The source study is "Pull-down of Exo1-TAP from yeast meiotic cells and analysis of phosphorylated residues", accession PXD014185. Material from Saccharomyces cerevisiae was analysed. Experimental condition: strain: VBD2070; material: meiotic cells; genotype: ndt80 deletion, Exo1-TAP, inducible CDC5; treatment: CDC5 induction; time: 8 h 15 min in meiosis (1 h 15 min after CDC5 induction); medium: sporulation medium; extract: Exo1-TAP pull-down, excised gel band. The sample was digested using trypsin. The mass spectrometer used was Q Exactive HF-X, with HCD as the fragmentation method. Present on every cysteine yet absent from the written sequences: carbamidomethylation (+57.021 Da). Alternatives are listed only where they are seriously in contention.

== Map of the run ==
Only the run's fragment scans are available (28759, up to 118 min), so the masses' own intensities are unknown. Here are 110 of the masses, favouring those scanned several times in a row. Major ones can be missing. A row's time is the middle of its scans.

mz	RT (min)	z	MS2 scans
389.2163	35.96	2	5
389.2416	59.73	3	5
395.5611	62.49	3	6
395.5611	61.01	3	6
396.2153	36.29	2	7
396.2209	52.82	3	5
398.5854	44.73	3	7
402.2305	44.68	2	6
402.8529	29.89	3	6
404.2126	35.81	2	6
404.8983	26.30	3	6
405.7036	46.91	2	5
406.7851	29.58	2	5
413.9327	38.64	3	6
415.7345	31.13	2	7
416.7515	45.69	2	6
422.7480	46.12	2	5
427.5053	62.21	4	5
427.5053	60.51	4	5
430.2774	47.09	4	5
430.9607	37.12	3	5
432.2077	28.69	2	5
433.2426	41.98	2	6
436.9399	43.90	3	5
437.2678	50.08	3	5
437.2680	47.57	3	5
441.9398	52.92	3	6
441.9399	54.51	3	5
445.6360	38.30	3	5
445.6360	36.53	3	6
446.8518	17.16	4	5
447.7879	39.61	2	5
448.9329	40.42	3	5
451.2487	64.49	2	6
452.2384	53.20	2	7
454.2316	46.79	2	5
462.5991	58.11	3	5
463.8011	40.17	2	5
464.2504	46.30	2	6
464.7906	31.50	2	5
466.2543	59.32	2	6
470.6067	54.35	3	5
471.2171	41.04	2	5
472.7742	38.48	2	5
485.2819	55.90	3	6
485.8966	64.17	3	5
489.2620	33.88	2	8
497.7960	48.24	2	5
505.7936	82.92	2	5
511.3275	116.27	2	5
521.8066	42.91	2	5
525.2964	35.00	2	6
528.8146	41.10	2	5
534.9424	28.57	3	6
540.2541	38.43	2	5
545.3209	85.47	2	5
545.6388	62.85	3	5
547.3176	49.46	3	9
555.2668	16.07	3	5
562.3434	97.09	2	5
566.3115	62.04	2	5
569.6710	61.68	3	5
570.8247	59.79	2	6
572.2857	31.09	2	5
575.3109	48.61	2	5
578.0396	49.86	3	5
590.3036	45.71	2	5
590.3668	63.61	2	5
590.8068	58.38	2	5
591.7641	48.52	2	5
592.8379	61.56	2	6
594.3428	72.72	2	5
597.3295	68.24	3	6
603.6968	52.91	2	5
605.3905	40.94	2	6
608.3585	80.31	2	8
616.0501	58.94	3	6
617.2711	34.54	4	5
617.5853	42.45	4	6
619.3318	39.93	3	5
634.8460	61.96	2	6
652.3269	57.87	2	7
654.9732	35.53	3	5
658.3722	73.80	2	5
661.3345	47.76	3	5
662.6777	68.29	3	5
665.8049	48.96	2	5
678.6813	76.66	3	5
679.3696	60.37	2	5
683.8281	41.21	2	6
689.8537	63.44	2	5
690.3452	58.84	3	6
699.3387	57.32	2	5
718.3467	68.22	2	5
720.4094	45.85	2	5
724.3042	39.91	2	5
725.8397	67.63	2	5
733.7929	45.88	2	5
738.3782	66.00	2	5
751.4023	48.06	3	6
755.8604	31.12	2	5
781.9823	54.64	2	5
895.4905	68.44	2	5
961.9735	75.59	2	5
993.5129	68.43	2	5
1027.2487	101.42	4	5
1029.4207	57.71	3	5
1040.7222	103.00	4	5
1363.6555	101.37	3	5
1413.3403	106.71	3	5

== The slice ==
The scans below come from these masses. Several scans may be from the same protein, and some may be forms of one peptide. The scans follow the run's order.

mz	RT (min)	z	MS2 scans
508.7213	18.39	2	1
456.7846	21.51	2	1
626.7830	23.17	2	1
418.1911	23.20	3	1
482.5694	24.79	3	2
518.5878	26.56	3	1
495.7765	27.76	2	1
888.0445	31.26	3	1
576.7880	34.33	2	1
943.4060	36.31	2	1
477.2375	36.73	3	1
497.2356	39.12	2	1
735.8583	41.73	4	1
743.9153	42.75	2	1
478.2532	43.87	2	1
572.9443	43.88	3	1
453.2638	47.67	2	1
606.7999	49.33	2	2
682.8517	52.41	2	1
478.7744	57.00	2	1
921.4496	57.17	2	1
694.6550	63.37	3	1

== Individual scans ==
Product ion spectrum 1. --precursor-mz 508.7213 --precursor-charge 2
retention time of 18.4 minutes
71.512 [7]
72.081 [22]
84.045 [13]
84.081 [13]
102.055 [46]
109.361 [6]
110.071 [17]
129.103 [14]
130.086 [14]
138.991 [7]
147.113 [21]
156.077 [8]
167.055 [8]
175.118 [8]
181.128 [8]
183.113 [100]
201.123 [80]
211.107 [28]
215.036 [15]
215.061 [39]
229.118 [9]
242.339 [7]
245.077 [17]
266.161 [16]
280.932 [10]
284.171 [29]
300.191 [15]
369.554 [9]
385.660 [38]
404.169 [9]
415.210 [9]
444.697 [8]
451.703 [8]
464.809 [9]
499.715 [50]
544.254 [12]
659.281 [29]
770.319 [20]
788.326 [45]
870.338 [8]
Interpreted peaks:
y1 +K 147.113
y2 +H 284.171
y3 +M 415.210
y4 +E 544.254
y5 +D 659.281
y6 +E 788.326
b2 +EV 229.118
y1-H2O 129.103
y1-NH3 130.086
y2-H2O 266.161
y6-H2O 770.319
y6-H2O 2+ 385.660
b2-H2O 211.107
a1 102.055
a2 201.123
parent-H2O 2+ 499.715
int ED 245.077
imm. V 72.081
imm. E-H2O 84.045
imm. K-NH3 84.081
imm. H 110.071
Ranked matches:
  EVEDEMHK, almost certain
Protein: Tubulin beta chain (TUB2, P02557)

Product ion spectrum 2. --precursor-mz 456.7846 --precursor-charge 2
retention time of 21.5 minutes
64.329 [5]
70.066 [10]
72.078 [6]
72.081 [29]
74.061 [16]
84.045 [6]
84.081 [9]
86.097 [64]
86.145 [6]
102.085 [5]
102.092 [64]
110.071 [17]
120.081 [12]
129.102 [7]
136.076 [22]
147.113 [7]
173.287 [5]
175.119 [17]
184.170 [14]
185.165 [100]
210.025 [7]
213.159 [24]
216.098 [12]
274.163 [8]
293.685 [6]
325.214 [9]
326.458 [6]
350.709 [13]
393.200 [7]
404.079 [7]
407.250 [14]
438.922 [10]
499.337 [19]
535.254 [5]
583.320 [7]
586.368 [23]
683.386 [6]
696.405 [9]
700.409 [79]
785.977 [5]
Interpreted peaks:
y1 +R 175.119
y4 +PVK 499.337
y5 +S 586.368
y5 2+ 293.685
y6 +N 700.409
y6 2+ 350.709
y7 2+ +I 407.250
b2 +VI 213.159
y6-NH3 683.386
a2 185.165
imm. P 70.066
imm. V 72.081
imm. K-NH3 84.081
imm. L/I 86.097
Ranked matches:
  VINSPVKR, highly likely
Protein: 2-deoxy-glucose resistant protein 2 (DGR2, P32330)

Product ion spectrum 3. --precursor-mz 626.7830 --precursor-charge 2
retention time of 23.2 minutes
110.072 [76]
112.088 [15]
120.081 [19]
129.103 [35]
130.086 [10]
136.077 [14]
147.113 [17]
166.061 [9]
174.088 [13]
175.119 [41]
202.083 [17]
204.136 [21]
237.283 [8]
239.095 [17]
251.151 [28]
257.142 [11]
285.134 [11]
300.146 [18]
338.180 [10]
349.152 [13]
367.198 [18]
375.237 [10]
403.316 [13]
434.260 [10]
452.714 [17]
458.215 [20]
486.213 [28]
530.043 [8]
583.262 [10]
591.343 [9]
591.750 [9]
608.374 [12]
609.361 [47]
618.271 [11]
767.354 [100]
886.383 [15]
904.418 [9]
Interpreted peaks:
y1 +K 147.113
y2 +G 204.136
y3 +Y 367.198
y7 767.354
y8 +H 904.418
y8 2+ 452.714
b2 +NS 202.083
b3 +F 349.152
b4 +H 486.213
b5 +P 583.262
b8 +SSE 886.383
y1-H2O 129.103
y1-NH3 130.086
a2 174.088
a4 458.215
parent-NH3 2+ 618.271
int FH-CO 257.142
int FH 285.134
imm. H 110.072
imm. F 120.081
imm. Y 136.077
Ranked matches:
  NSFHPSSEYGK, almost certain
Protein: 2-deoxy-glucose resistant protein 2 (DGR2, P32330)

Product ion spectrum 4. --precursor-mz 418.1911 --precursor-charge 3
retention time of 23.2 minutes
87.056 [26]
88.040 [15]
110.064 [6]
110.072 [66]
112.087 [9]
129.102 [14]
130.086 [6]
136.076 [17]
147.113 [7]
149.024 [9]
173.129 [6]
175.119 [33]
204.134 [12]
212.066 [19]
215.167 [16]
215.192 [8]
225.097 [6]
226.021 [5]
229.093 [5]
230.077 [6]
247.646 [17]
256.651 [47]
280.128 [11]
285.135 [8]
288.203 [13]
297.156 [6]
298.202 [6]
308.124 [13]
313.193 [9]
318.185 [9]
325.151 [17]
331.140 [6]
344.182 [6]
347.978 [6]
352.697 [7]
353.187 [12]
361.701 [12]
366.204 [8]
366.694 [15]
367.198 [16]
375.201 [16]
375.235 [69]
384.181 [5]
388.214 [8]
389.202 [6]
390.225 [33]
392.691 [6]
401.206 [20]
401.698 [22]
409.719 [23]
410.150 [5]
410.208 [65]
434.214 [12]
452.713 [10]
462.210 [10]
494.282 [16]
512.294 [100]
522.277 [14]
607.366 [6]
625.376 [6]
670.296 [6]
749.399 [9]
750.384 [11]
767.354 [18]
Same neutral mass as scan 3, in a different charge state and at about the same time. Recurring here: scan 3's y1, y2, y3, y7 and y8 2+.
Interpreted peaks:
y1 +K 147.113
y2 +G 204.134
y3 +Y 367.198
y7 767.354
y7 2+ 384.181
y8 2+ +H 452.713
b6 670.296
y1-H2O 129.102
y1-NH3 130.086
b3-H2O 331.140
a1 87.056
imm. H 110.072
imm. Y 136.076
Ranked matches:
  NSFHPSSEYGK, almost certain
Protein: 2-deoxy-glucose resistant protein 2 (DGR2, P32330)

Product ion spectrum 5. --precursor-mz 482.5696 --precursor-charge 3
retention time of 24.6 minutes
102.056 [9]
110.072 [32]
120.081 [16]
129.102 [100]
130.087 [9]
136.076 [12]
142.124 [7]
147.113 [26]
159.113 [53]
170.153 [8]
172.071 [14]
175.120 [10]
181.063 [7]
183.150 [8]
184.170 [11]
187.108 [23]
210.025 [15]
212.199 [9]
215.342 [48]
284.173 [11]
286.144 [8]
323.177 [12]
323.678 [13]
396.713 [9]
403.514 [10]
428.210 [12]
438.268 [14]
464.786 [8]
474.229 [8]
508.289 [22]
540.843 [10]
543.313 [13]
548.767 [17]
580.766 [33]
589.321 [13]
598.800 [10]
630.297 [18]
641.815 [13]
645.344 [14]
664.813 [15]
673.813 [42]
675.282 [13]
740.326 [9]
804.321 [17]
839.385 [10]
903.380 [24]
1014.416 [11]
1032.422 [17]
Interpreted peaks:
y1 +K 147.113
y2 +H 284.173
y5 +DEM(+15.99) 675.282
y6 +E 804.321
y7 +V 903.380
y8 +E 1032.422
y9 2+ +K 580.766
y10 2+ +V 630.297
y11 2+ +S 673.813
b2 +VS 187.108
b5 +VKE 543.313
y1-H2O 129.102
y1-NH3 130.087
y6-CH4SO 740.326
y7-CH4SO 839.385
y8-H2O 1014.416
y9-CH4SO 2+ 548.767
y11-CH4SO 2+ 641.815
y11-H2O 2+ 664.813
a2 159.113
imm. E 102.056
imm. H 110.072
Ranked matches:
  VSVKEVEDEM(+15.99)HK, almost certain
Protein: Tubulin beta chain (TUB2, P02557)

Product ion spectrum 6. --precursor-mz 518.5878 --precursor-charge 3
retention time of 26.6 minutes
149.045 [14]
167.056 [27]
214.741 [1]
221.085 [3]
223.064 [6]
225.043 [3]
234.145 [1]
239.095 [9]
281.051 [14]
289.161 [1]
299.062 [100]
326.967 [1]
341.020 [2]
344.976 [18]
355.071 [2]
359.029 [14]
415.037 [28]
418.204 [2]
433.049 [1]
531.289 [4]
Interpreted peaks:
y2 +NR 289.161
y3 +E 418.204
y4 +L 531.289
Ranked matches:
  INNHNNDSILENR as its M+1 isotope, highly likely
Protein: 2-deoxy-glucose resistant protein 2 (DGR2, P32330)

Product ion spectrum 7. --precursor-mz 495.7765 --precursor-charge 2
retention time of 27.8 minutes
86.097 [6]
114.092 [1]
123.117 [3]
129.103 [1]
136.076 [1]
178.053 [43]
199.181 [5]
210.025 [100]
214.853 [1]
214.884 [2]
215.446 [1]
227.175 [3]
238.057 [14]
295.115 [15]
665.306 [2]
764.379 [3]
Interpreted peaks:
y6 665.306
y7 +V 764.379
b2 +LI 227.175
y1-H2O 129.103
a2 199.181
imm. L/I 86.097
Ranked matches:
  LIVTTNDSK, more likely than not
Protein: 2-deoxy-glucose resistant protein 2 (DGR2, P32330), if the peptide is right

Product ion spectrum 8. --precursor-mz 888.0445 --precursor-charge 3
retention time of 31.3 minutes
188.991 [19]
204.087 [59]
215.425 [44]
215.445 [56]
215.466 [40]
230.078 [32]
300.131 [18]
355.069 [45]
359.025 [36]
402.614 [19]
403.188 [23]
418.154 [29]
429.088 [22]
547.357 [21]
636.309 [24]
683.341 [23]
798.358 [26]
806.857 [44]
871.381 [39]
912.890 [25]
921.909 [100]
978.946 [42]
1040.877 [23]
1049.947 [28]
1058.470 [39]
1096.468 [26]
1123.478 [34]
Interpreted peaks:
y6 683.341
y15 2+ 806.857
y16 2+ +E 871.381
y17 2+ +T 921.909
y19 2+ +CL 1058.470
b4 418.154
y15-NH3 2+ 798.358
y17-H2O 2+ 912.890
y19-NH3 2+ 1049.947
Ranked matches:
  STNDECLTETSNQSSSHTFTNSSK, highly likely
Protein: 2-deoxy-glucose resistant protein 2 (DGR2, P32330)

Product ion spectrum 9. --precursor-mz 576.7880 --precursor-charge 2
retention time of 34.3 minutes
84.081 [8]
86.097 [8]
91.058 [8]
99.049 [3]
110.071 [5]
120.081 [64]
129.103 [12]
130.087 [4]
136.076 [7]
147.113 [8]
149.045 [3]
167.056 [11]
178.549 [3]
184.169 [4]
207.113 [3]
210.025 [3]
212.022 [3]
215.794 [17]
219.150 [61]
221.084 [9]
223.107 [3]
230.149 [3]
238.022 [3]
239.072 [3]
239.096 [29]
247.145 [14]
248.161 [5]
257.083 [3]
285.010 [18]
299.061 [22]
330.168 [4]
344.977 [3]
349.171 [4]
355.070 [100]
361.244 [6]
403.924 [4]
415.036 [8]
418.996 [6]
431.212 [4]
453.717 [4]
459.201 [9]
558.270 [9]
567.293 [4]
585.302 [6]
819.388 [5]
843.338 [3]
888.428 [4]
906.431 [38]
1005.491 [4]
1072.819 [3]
Interpreted peaks:
y1 +K 147.113
y3 +SD 349.171
y5 +HV 585.302
y7 +SF 819.388
y8 +S 906.431
y8 2+ 453.717
y9 +V 1005.491
b2 +FV 247.145
y1-H2O 129.103
y1-NH3 130.087
y4-NH3 431.212
y5-H2O 567.293
y8-H2O 888.428
a2 219.150
int SSFH 459.201
imm. K-NH3 84.081
imm. H 110.071
imm. F 120.081
Ranked matches:
  FVSSFHVSDK, highly likely
Protein: 2-deoxy-glucose resistant protein 2 (DGR2, P32330)

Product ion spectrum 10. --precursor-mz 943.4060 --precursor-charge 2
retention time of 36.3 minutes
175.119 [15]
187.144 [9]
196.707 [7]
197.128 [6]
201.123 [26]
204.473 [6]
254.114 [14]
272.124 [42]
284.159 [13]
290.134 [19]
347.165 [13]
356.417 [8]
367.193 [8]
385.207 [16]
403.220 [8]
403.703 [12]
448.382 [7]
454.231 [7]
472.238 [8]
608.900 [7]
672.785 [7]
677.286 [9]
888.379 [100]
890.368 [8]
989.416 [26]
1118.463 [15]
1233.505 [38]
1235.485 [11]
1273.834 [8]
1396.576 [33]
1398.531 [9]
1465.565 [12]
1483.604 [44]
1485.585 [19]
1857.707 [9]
Interpreted peaks:
y1 +R 175.119
y3 +GD 347.165
y6 +SNE 677.286
y8 +PN 888.379
y9 +T 989.416
y10 +E 1118.463
y11 +D 1233.505
y12 +Y 1396.576
y13 +S 1483.604
b3 +TST 290.134
b4 +L 403.220
y13-H2O 1465.565
b3-H2O 272.124
b4-H2O 385.207
b5-H2O 472.238
int LS 201.123
Ranked matches:
  TSTLSYDETPNSNEGDR, almost certain
Protein: 2-deoxy-glucose resistant protein 2 (DGR2, P32330)

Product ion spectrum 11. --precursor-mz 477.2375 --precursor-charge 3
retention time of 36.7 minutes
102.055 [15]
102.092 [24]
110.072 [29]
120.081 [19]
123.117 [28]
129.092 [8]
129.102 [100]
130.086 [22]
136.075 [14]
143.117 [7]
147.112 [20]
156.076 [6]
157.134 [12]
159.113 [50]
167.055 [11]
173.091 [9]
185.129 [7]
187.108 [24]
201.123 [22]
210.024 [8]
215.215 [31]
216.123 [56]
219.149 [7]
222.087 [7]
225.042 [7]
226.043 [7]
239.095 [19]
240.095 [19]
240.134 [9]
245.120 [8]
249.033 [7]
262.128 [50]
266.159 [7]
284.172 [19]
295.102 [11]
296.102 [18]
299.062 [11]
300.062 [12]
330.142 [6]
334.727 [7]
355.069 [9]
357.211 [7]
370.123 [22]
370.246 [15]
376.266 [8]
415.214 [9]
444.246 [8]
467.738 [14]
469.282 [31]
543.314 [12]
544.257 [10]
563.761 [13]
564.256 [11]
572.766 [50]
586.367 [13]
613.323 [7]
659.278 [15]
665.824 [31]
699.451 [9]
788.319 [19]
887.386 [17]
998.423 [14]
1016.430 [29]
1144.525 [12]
Against scan 5, this peptide measures about 16.00 Da lighter. Recurring here: that scan's b2, b5, y1 and y2. Moved by the same mass, divided by the ion's charge: that scan's y5 to 659.278, y6 to 788.319, y7 to 887.386, y8 to 1016.430, y9 2+ to 572.766.
Interpreted peaks:
y1 +K 147.112
y2 +H 284.172
y3 +M 415.214
y4 +E 544.257
y5 +D 659.278
y5 2+ 330.142
y6 +E 788.319
y7 +V 887.386
y8 +E 1016.430
y9 +K 1144.525
y9 2+ 572.766
y11 2+ +SV 665.824
b2 +VS 187.108
b5 +VKE 543.314
y1-H2O 129.102
y1-NH3 130.086
y2-H2O 266.159
y8-H2O 998.423
y9-H2O 2+ 563.761
y9-NH3 2+ 564.256
a2 159.113
int VKE 357.211
int SVKE 444.246
imm. E 102.055
imm. H 110.072
Ranked matches:
  VSVKEVEDEMHK, almost certain
Protein: Tubulin beta chain (TUB2, P02557)

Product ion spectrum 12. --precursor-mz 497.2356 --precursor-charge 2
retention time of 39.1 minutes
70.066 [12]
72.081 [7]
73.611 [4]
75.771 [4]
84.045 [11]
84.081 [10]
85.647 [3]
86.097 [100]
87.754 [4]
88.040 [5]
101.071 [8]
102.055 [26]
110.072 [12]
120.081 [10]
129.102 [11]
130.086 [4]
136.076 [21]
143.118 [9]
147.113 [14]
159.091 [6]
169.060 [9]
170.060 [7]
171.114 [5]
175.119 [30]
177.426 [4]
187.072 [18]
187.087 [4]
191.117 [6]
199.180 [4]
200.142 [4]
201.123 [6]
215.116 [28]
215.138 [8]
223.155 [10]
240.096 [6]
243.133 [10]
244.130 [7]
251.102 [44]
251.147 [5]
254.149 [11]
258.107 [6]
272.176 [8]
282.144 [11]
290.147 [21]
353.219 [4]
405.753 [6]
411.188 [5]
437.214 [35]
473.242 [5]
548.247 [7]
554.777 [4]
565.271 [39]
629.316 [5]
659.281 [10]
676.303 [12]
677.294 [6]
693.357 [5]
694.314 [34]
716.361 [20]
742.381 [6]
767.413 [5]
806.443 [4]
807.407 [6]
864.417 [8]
Interpreted peaks:
y1 +R 175.119
y2 +D 290.147
y3 +F 437.214
y4 +Q 565.271
y5 +E 694.314
y6 +L 807.407
y7 +G 864.417
b2 +EG 187.072
y4-NH3 548.247
y5-H2O 676.303
y5-NH3 677.294
b2-H2O 169.060
b3-H2O 282.144
b4-H2O 411.188
a1 102.055
int GL-CO 143.118
int GL 171.114
int LE-CO 215.138
int EQ-H2O 240.096
int LE 243.133
int EQ 258.107
imm. E-H2O 84.045
imm. L/I 86.097
imm. D 88.040
imm. Q 101.071
imm. F 120.081
Ranked matches:
  EGLEQFDR, almost certain
Protein: 2-deoxy-glucose resistant protein 2 (DGR2, P32330)

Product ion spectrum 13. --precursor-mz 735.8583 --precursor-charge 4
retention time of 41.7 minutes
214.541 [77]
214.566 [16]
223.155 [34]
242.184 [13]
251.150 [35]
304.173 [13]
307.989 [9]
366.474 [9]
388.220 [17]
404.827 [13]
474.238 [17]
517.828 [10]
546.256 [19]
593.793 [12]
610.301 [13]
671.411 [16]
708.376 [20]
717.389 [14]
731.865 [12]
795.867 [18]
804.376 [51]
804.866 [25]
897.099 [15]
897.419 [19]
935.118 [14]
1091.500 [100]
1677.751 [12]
Interpreted peaks:
y4 388.220
y10 1091.500
y11 2+ +K 610.301
y26 3+ 897.099
b2 +HL 251.150
b9 2+ 474.238
b16 2+ 804.376
b3-H2O 304.173
b16-NH3 2+ 795.867
a2 223.155
int LK 242.184
Ranked matches:
  HLASISSHNGSISSNDLKPSDQFEGPSK as its M+1 isotope, highly likely
Protein: 2-deoxy-glucose resistant protein 2 (DGR2, P32330)

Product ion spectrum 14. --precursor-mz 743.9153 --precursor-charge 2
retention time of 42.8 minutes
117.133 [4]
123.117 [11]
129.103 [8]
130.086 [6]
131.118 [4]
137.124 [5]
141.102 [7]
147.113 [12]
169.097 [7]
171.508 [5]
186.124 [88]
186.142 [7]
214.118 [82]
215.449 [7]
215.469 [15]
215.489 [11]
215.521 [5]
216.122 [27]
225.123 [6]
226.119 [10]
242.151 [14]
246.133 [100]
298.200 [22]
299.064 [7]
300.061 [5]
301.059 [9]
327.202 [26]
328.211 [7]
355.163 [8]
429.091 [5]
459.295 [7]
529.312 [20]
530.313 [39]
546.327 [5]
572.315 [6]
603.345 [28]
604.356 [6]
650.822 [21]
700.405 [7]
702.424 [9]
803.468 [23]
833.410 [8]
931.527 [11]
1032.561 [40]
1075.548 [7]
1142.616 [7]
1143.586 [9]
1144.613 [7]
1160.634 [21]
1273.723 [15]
Interpreted peaks:
y1 +K 147.113
y4 +QAI 459.295
y5 +S 546.327
y6 +G 603.345
y7 +V 702.424
y8 +T 803.468
y9 +Q 931.527
y10 +T 1032.561
y11 +Q 1160.634
y12 +L 1273.723
b2 +NV 214.118
b3 +L 327.202
y1-H2O 129.103
y1-NH3 130.086
y11-H2O 1142.616
y11-NH3 1143.586
y11-NH3 2+ 572.315
a2 186.124
int LQ 242.151
Ranked matches:
  NVLQTQTVGSQAIK, almost certain
Protein: 2-deoxy-glucose resistant protein 2 (DGR2, P32330)

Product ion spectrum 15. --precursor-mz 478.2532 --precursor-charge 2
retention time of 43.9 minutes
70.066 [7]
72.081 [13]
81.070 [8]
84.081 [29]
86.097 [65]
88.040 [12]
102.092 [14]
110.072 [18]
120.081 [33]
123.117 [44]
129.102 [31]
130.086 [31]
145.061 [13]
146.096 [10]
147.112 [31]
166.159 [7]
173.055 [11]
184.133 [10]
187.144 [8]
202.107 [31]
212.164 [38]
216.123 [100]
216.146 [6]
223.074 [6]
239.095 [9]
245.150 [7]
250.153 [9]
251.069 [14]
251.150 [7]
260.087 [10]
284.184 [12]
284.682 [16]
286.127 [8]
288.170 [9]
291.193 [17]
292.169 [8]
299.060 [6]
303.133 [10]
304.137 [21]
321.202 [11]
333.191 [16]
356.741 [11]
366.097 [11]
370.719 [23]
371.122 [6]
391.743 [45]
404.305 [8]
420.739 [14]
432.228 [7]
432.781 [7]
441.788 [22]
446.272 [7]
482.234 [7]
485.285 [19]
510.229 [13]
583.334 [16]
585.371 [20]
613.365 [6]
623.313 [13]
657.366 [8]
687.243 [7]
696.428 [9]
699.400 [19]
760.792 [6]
Interpreted peaks:
y1 +K 147.112
y2 +W 333.191
y3 +L 446.272
y4 +H 583.334
y4 2+ 292.169
y7 2+ +GSL 420.739
b2 +DG 173.055
b3 +S 260.087
b5 +LH 510.229
b6 +L 623.313
y1-H2O 129.102
y1-NH3 130.086
a1 88.040
a2 145.061
a5 482.234
imm. K-NH3 84.081
imm. L/I 86.097
imm. H 110.072
Ranked matches:
  DGSLHLWK, almost certain
Protein: 2-deoxy-glucose resistant protein 2 (DGR2, P32330)

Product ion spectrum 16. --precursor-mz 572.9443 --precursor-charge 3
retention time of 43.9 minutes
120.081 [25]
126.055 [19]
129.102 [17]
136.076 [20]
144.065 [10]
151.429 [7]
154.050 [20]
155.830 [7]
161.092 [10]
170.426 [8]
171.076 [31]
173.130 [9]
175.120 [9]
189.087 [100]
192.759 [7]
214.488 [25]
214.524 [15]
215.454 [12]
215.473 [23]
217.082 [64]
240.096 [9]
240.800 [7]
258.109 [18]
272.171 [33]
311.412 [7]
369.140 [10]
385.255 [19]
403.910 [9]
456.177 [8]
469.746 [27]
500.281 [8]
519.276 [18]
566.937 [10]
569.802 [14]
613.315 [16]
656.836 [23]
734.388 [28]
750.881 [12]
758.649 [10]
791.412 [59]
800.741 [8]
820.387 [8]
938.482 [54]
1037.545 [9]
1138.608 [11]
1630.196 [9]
Interpreted peaks:
y1 +R 175.120
y2 +P 272.171
y3 +I 385.255
y4 +D 500.281
y6 +PH 734.388
y7 +G 791.412
y8 +F 938.482
y8 2+ 469.746
y9 +V 1037.545
y9 2+ 519.276
y10 +T 1138.608
y10 2+ 569.802
y11 2+ +S 613.315
y12 2+ +S 656.836
y14 2+ +ST 750.881
b2 +SE 217.082
a2 189.087
parent-H2O 3+ 566.937
imm. F 120.081
Ranked matches:
  SESTSSTVFGPHDIPR, almost certain
Protein: 2-deoxy-glucose resistant protein 2 (DGR2, P32330)

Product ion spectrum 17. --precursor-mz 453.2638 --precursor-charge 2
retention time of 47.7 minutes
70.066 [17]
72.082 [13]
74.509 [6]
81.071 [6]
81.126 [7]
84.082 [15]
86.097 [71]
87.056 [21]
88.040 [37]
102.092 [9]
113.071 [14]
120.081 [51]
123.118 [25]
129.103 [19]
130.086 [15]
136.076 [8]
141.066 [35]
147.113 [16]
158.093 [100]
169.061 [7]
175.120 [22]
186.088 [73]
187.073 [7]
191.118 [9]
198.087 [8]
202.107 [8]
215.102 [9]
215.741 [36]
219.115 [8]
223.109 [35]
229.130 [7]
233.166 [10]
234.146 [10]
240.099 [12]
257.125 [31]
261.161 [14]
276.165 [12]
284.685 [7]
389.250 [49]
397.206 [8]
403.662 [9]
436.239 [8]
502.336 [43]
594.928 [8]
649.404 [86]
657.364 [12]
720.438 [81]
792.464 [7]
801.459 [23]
Interpreted peaks:
y1 +R 175.120
y2 +T 276.165
y3 +I 389.250
y4 +L 502.336
y5 +F 649.404
y6 +A 720.438
b2 +NA 186.088
b3 +A 257.125
b2-NH3 169.061
b3-NH3 240.099
a1 87.056
a2 158.093
a3 229.130
int AF-CO 191.118
int AF 219.115
int FL-CO 233.166
int FL 261.161
imm. L/I 86.097
imm. F 120.081
Ranked matches:
  NAAFLITR, almost certain
Protein: DNA repair protein XRS2 (XRS2, P33301)

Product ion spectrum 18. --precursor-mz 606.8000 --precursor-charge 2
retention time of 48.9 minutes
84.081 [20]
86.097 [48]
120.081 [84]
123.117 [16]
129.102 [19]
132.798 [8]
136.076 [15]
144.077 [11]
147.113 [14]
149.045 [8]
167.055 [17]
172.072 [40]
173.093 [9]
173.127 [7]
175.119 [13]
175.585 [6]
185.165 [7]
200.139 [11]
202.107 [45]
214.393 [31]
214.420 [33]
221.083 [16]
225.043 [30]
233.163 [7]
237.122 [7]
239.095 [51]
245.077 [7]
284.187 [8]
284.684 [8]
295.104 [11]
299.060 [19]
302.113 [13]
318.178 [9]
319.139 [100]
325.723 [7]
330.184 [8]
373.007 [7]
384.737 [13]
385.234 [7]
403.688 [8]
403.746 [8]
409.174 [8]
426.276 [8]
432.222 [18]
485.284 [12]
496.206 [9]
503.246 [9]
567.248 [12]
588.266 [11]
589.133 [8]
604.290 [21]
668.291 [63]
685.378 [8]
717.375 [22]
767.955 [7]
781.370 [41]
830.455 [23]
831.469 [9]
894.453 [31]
Interpreted peaks:
y1 +K 147.113
y3 +M(+15.99)D 409.174
y4 +S 496.206
y5 +A 567.248
y6 +T 668.291
y7 +I 781.370
y8 +L 894.453
b2 +NG 172.072
b3 +F 319.139
b4 +L 432.222
y1-H2O 129.102
y5-CH4SO 503.246
y6-CH4SO 604.290
y7-CH4SO 717.375
y8-CH4SO 830.455
b3-NH3 302.113
a2 144.077
int TA 173.093
int GFL 318.178
imm. K-NH3 84.081
imm. L/I 86.097
imm. F 120.081
Ranked matches:
  NGFLITASM(+15.99)DK, almost certain
Protein: 2-deoxy-glucose resistant protein 2 (DGR2, P32330)

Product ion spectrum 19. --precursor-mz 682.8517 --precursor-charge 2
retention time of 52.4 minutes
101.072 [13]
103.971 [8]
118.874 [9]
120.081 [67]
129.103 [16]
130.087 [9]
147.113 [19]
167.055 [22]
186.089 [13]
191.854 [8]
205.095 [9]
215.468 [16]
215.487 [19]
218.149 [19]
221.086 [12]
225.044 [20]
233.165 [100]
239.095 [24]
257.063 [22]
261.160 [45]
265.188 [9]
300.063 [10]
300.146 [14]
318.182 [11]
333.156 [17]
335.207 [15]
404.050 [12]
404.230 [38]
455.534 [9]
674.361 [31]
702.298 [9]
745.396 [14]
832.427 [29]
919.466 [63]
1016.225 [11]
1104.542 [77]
Interpreted peaks:
y1 +K 147.113
y2 +A 218.149
y3 +W 404.230
y6 +GNV 674.361
y7 +A 745.396
y8 +S 832.427
y9 +S 919.466
y11 +GQ 1104.542
b2 +IF 261.160
b3 +G 318.182
y1-H2O 129.103
y1-NH3 130.087
a2 233.165
int GQ 186.089
int FG 205.095
int FGQ 333.156
imm. Q 101.072
imm. F 120.081
Ranked matches:
  IFGQSSAGNVWAK, almost certain
Protein: Tubulin beta chain (TUB2, P02557)

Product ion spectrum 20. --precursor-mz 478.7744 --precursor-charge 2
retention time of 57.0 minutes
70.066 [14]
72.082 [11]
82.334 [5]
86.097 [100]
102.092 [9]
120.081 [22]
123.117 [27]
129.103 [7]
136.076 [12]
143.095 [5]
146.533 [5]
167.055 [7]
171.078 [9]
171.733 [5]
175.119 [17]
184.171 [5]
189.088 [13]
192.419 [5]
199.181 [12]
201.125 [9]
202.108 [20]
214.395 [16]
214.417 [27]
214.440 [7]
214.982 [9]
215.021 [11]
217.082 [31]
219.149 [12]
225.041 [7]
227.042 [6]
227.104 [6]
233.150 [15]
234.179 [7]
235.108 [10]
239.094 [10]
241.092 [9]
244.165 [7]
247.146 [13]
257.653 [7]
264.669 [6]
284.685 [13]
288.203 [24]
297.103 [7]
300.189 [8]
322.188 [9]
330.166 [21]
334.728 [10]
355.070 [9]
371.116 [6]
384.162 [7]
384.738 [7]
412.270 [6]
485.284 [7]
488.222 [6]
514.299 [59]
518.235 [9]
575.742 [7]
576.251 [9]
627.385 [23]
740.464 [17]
Interpreted peaks:
y1 +R 175.119
y2 +I 288.203
y4 +PE 514.299
y4 2+ 257.653
y5 +L 627.385
y6 +I 740.464
b2 +TD 217.082
b3 +I 330.166
a2 189.088
int PE 227.104
imm. P 70.066
imm. L/I 86.097
Ranked matches:
  TDILPEIR, more likely than not
Protein: 2-deoxy-glucose resistant protein 2 (DGR2, P32330), if the peptide is right

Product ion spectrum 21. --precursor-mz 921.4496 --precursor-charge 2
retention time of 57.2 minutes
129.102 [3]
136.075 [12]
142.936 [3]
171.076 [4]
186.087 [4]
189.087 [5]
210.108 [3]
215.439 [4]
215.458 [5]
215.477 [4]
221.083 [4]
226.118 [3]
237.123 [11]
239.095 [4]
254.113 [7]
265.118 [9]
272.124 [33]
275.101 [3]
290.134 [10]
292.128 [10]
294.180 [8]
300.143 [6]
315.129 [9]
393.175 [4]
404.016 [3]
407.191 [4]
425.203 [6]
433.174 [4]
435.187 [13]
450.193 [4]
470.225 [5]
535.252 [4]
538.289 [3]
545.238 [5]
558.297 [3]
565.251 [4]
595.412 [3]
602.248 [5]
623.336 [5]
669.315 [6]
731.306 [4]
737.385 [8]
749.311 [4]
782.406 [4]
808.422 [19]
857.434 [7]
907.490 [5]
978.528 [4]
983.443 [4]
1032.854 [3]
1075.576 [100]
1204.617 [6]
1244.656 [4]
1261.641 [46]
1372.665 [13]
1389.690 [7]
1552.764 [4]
Interpreted peaks:
y2 +FK 294.180
y5 +SEL 623.336
y6 +N 737.385
y7 +A 808.422
y8 +V 907.490
y9 +A 978.528
y10 +P 1075.576
y10 2+ 538.289
y11 +E 1204.617
y12 +G 1261.641
y13 +Q 1389.690
y14 +Y 1552.764
b2 +ST 189.087
b3 +T 290.134
y1-H2O 129.102
y13-NH3 1372.665
b2-H2O 171.076
b3-H2O 272.124
b4-H2O 435.187
b7-H2O 749.311
int QG 186.087
int TY-CO 237.123
int TY 265.118
int YQ 292.128
int QGE 315.129
int TYQ 393.175
imm. Y 136.075
Ranked matches:
  STTYQGEPAVANSELFK, almost certain
Protein: 2-deoxy-glucose resistant protein 2 (DGR2, P32330)

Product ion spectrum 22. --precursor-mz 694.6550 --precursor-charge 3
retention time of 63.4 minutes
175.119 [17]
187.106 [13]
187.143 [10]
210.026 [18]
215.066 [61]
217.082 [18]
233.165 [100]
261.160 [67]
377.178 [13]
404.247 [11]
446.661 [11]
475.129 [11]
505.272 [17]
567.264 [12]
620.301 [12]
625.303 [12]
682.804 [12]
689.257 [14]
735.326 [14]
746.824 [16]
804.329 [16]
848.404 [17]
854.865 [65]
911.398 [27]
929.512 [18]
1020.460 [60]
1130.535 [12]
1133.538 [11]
Interpreted peaks:
y1 +R 175.119
y3 +SD 377.178
y4 +K 505.272
y5 +D 620.301
y6 +D 735.326
y7 +I 848.404
y9 +GD 1020.460
y10 +L 1133.538
y10 2+ 567.264
y13 2+ +EDD 746.824
y14 2+ +D 804.329
y15 2+ +T 854.865
y16 2+ +I 911.398
b2 +IF 261.160
a2 233.165
int TD 217.082
int DEDD 475.129
Ranked matches:
  IFITDEDDLGDIDDKSDR, almost certain
Protein: DNA repair protein XRS2 (XRS2, P33301)

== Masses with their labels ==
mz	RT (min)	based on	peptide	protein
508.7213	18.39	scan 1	EVEDEMHK	TUB2
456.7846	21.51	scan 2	VINSPVKR	DGR2
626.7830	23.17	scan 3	NSFHPSSEYGK	DGR2
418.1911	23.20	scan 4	NSFHPSSEYGK	DGR2
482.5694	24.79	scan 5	VSVKEVEDEM(+15.99)HK	TUB2
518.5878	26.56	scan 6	INNHNNDSILENR as its M+1 isotope	DGR2
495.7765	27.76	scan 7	LIVTTNDSK (uncertain)	DGR2, if the peptide is right
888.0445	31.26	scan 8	STNDECLTETSNQSSSHTFTNSSK	DGR2
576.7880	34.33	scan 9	FVSSFHVSDK	DGR2
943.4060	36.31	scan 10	TSTLSYDETPNSNEGDR	DGR2
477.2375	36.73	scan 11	VSVKEVEDEMHK	TUB2
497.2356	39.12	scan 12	EGLEQFDR	DGR2
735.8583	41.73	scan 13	HLASISSHNGSISSNDLKPSDQFEGPSK as its M+1 isotope	DGR2
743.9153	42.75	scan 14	NVLQTQTVGSQAIK	DGR2
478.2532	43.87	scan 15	DGSLHLWK	DGR2
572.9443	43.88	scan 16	SESTSSTVFGPHDIPR	DGR2
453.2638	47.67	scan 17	NAAFLITR	XRS2
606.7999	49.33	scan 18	NGFLITASM(+15.99)DK	DGR2
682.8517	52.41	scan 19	IFGQSSAGNVWAK	TUB2
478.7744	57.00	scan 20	TDILPEIR (uncertain)	DGR2, if the peptide is right
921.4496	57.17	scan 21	STTYQGEPAVANSELFK	DGR2
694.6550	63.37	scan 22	IFITDEDDLGDIDDKSDR	XRS2

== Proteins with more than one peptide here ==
- Scans 1, 5, 11 and 19: 3 peptides of Tubulin beta chain (TUB2, P02557). These scans cover residues 91-103 and 321-332 of its 457 residues.
- Scans 2, 3, 4, 6, 8, 9, 10, 12, 13, 14, 15, 16, 18 and 21: 13 peptides of 2-deoxy-glucose resistant protein 2 (DGR2, P32330). These scans cover residues 6-22, 135-142, 157-173, 194-209, 232-259, 291-301, 397-406, 414-424, 544-581, 709-721 and 791-806 of its 852 residues. Scans 7 and 20 may belong here too.
- Scans 17 and 22: 2 peptides of DNA repair protein XRS2 (XRS2, P33301). These scans cover residues 669-676 and 768-785 of its 854 residues.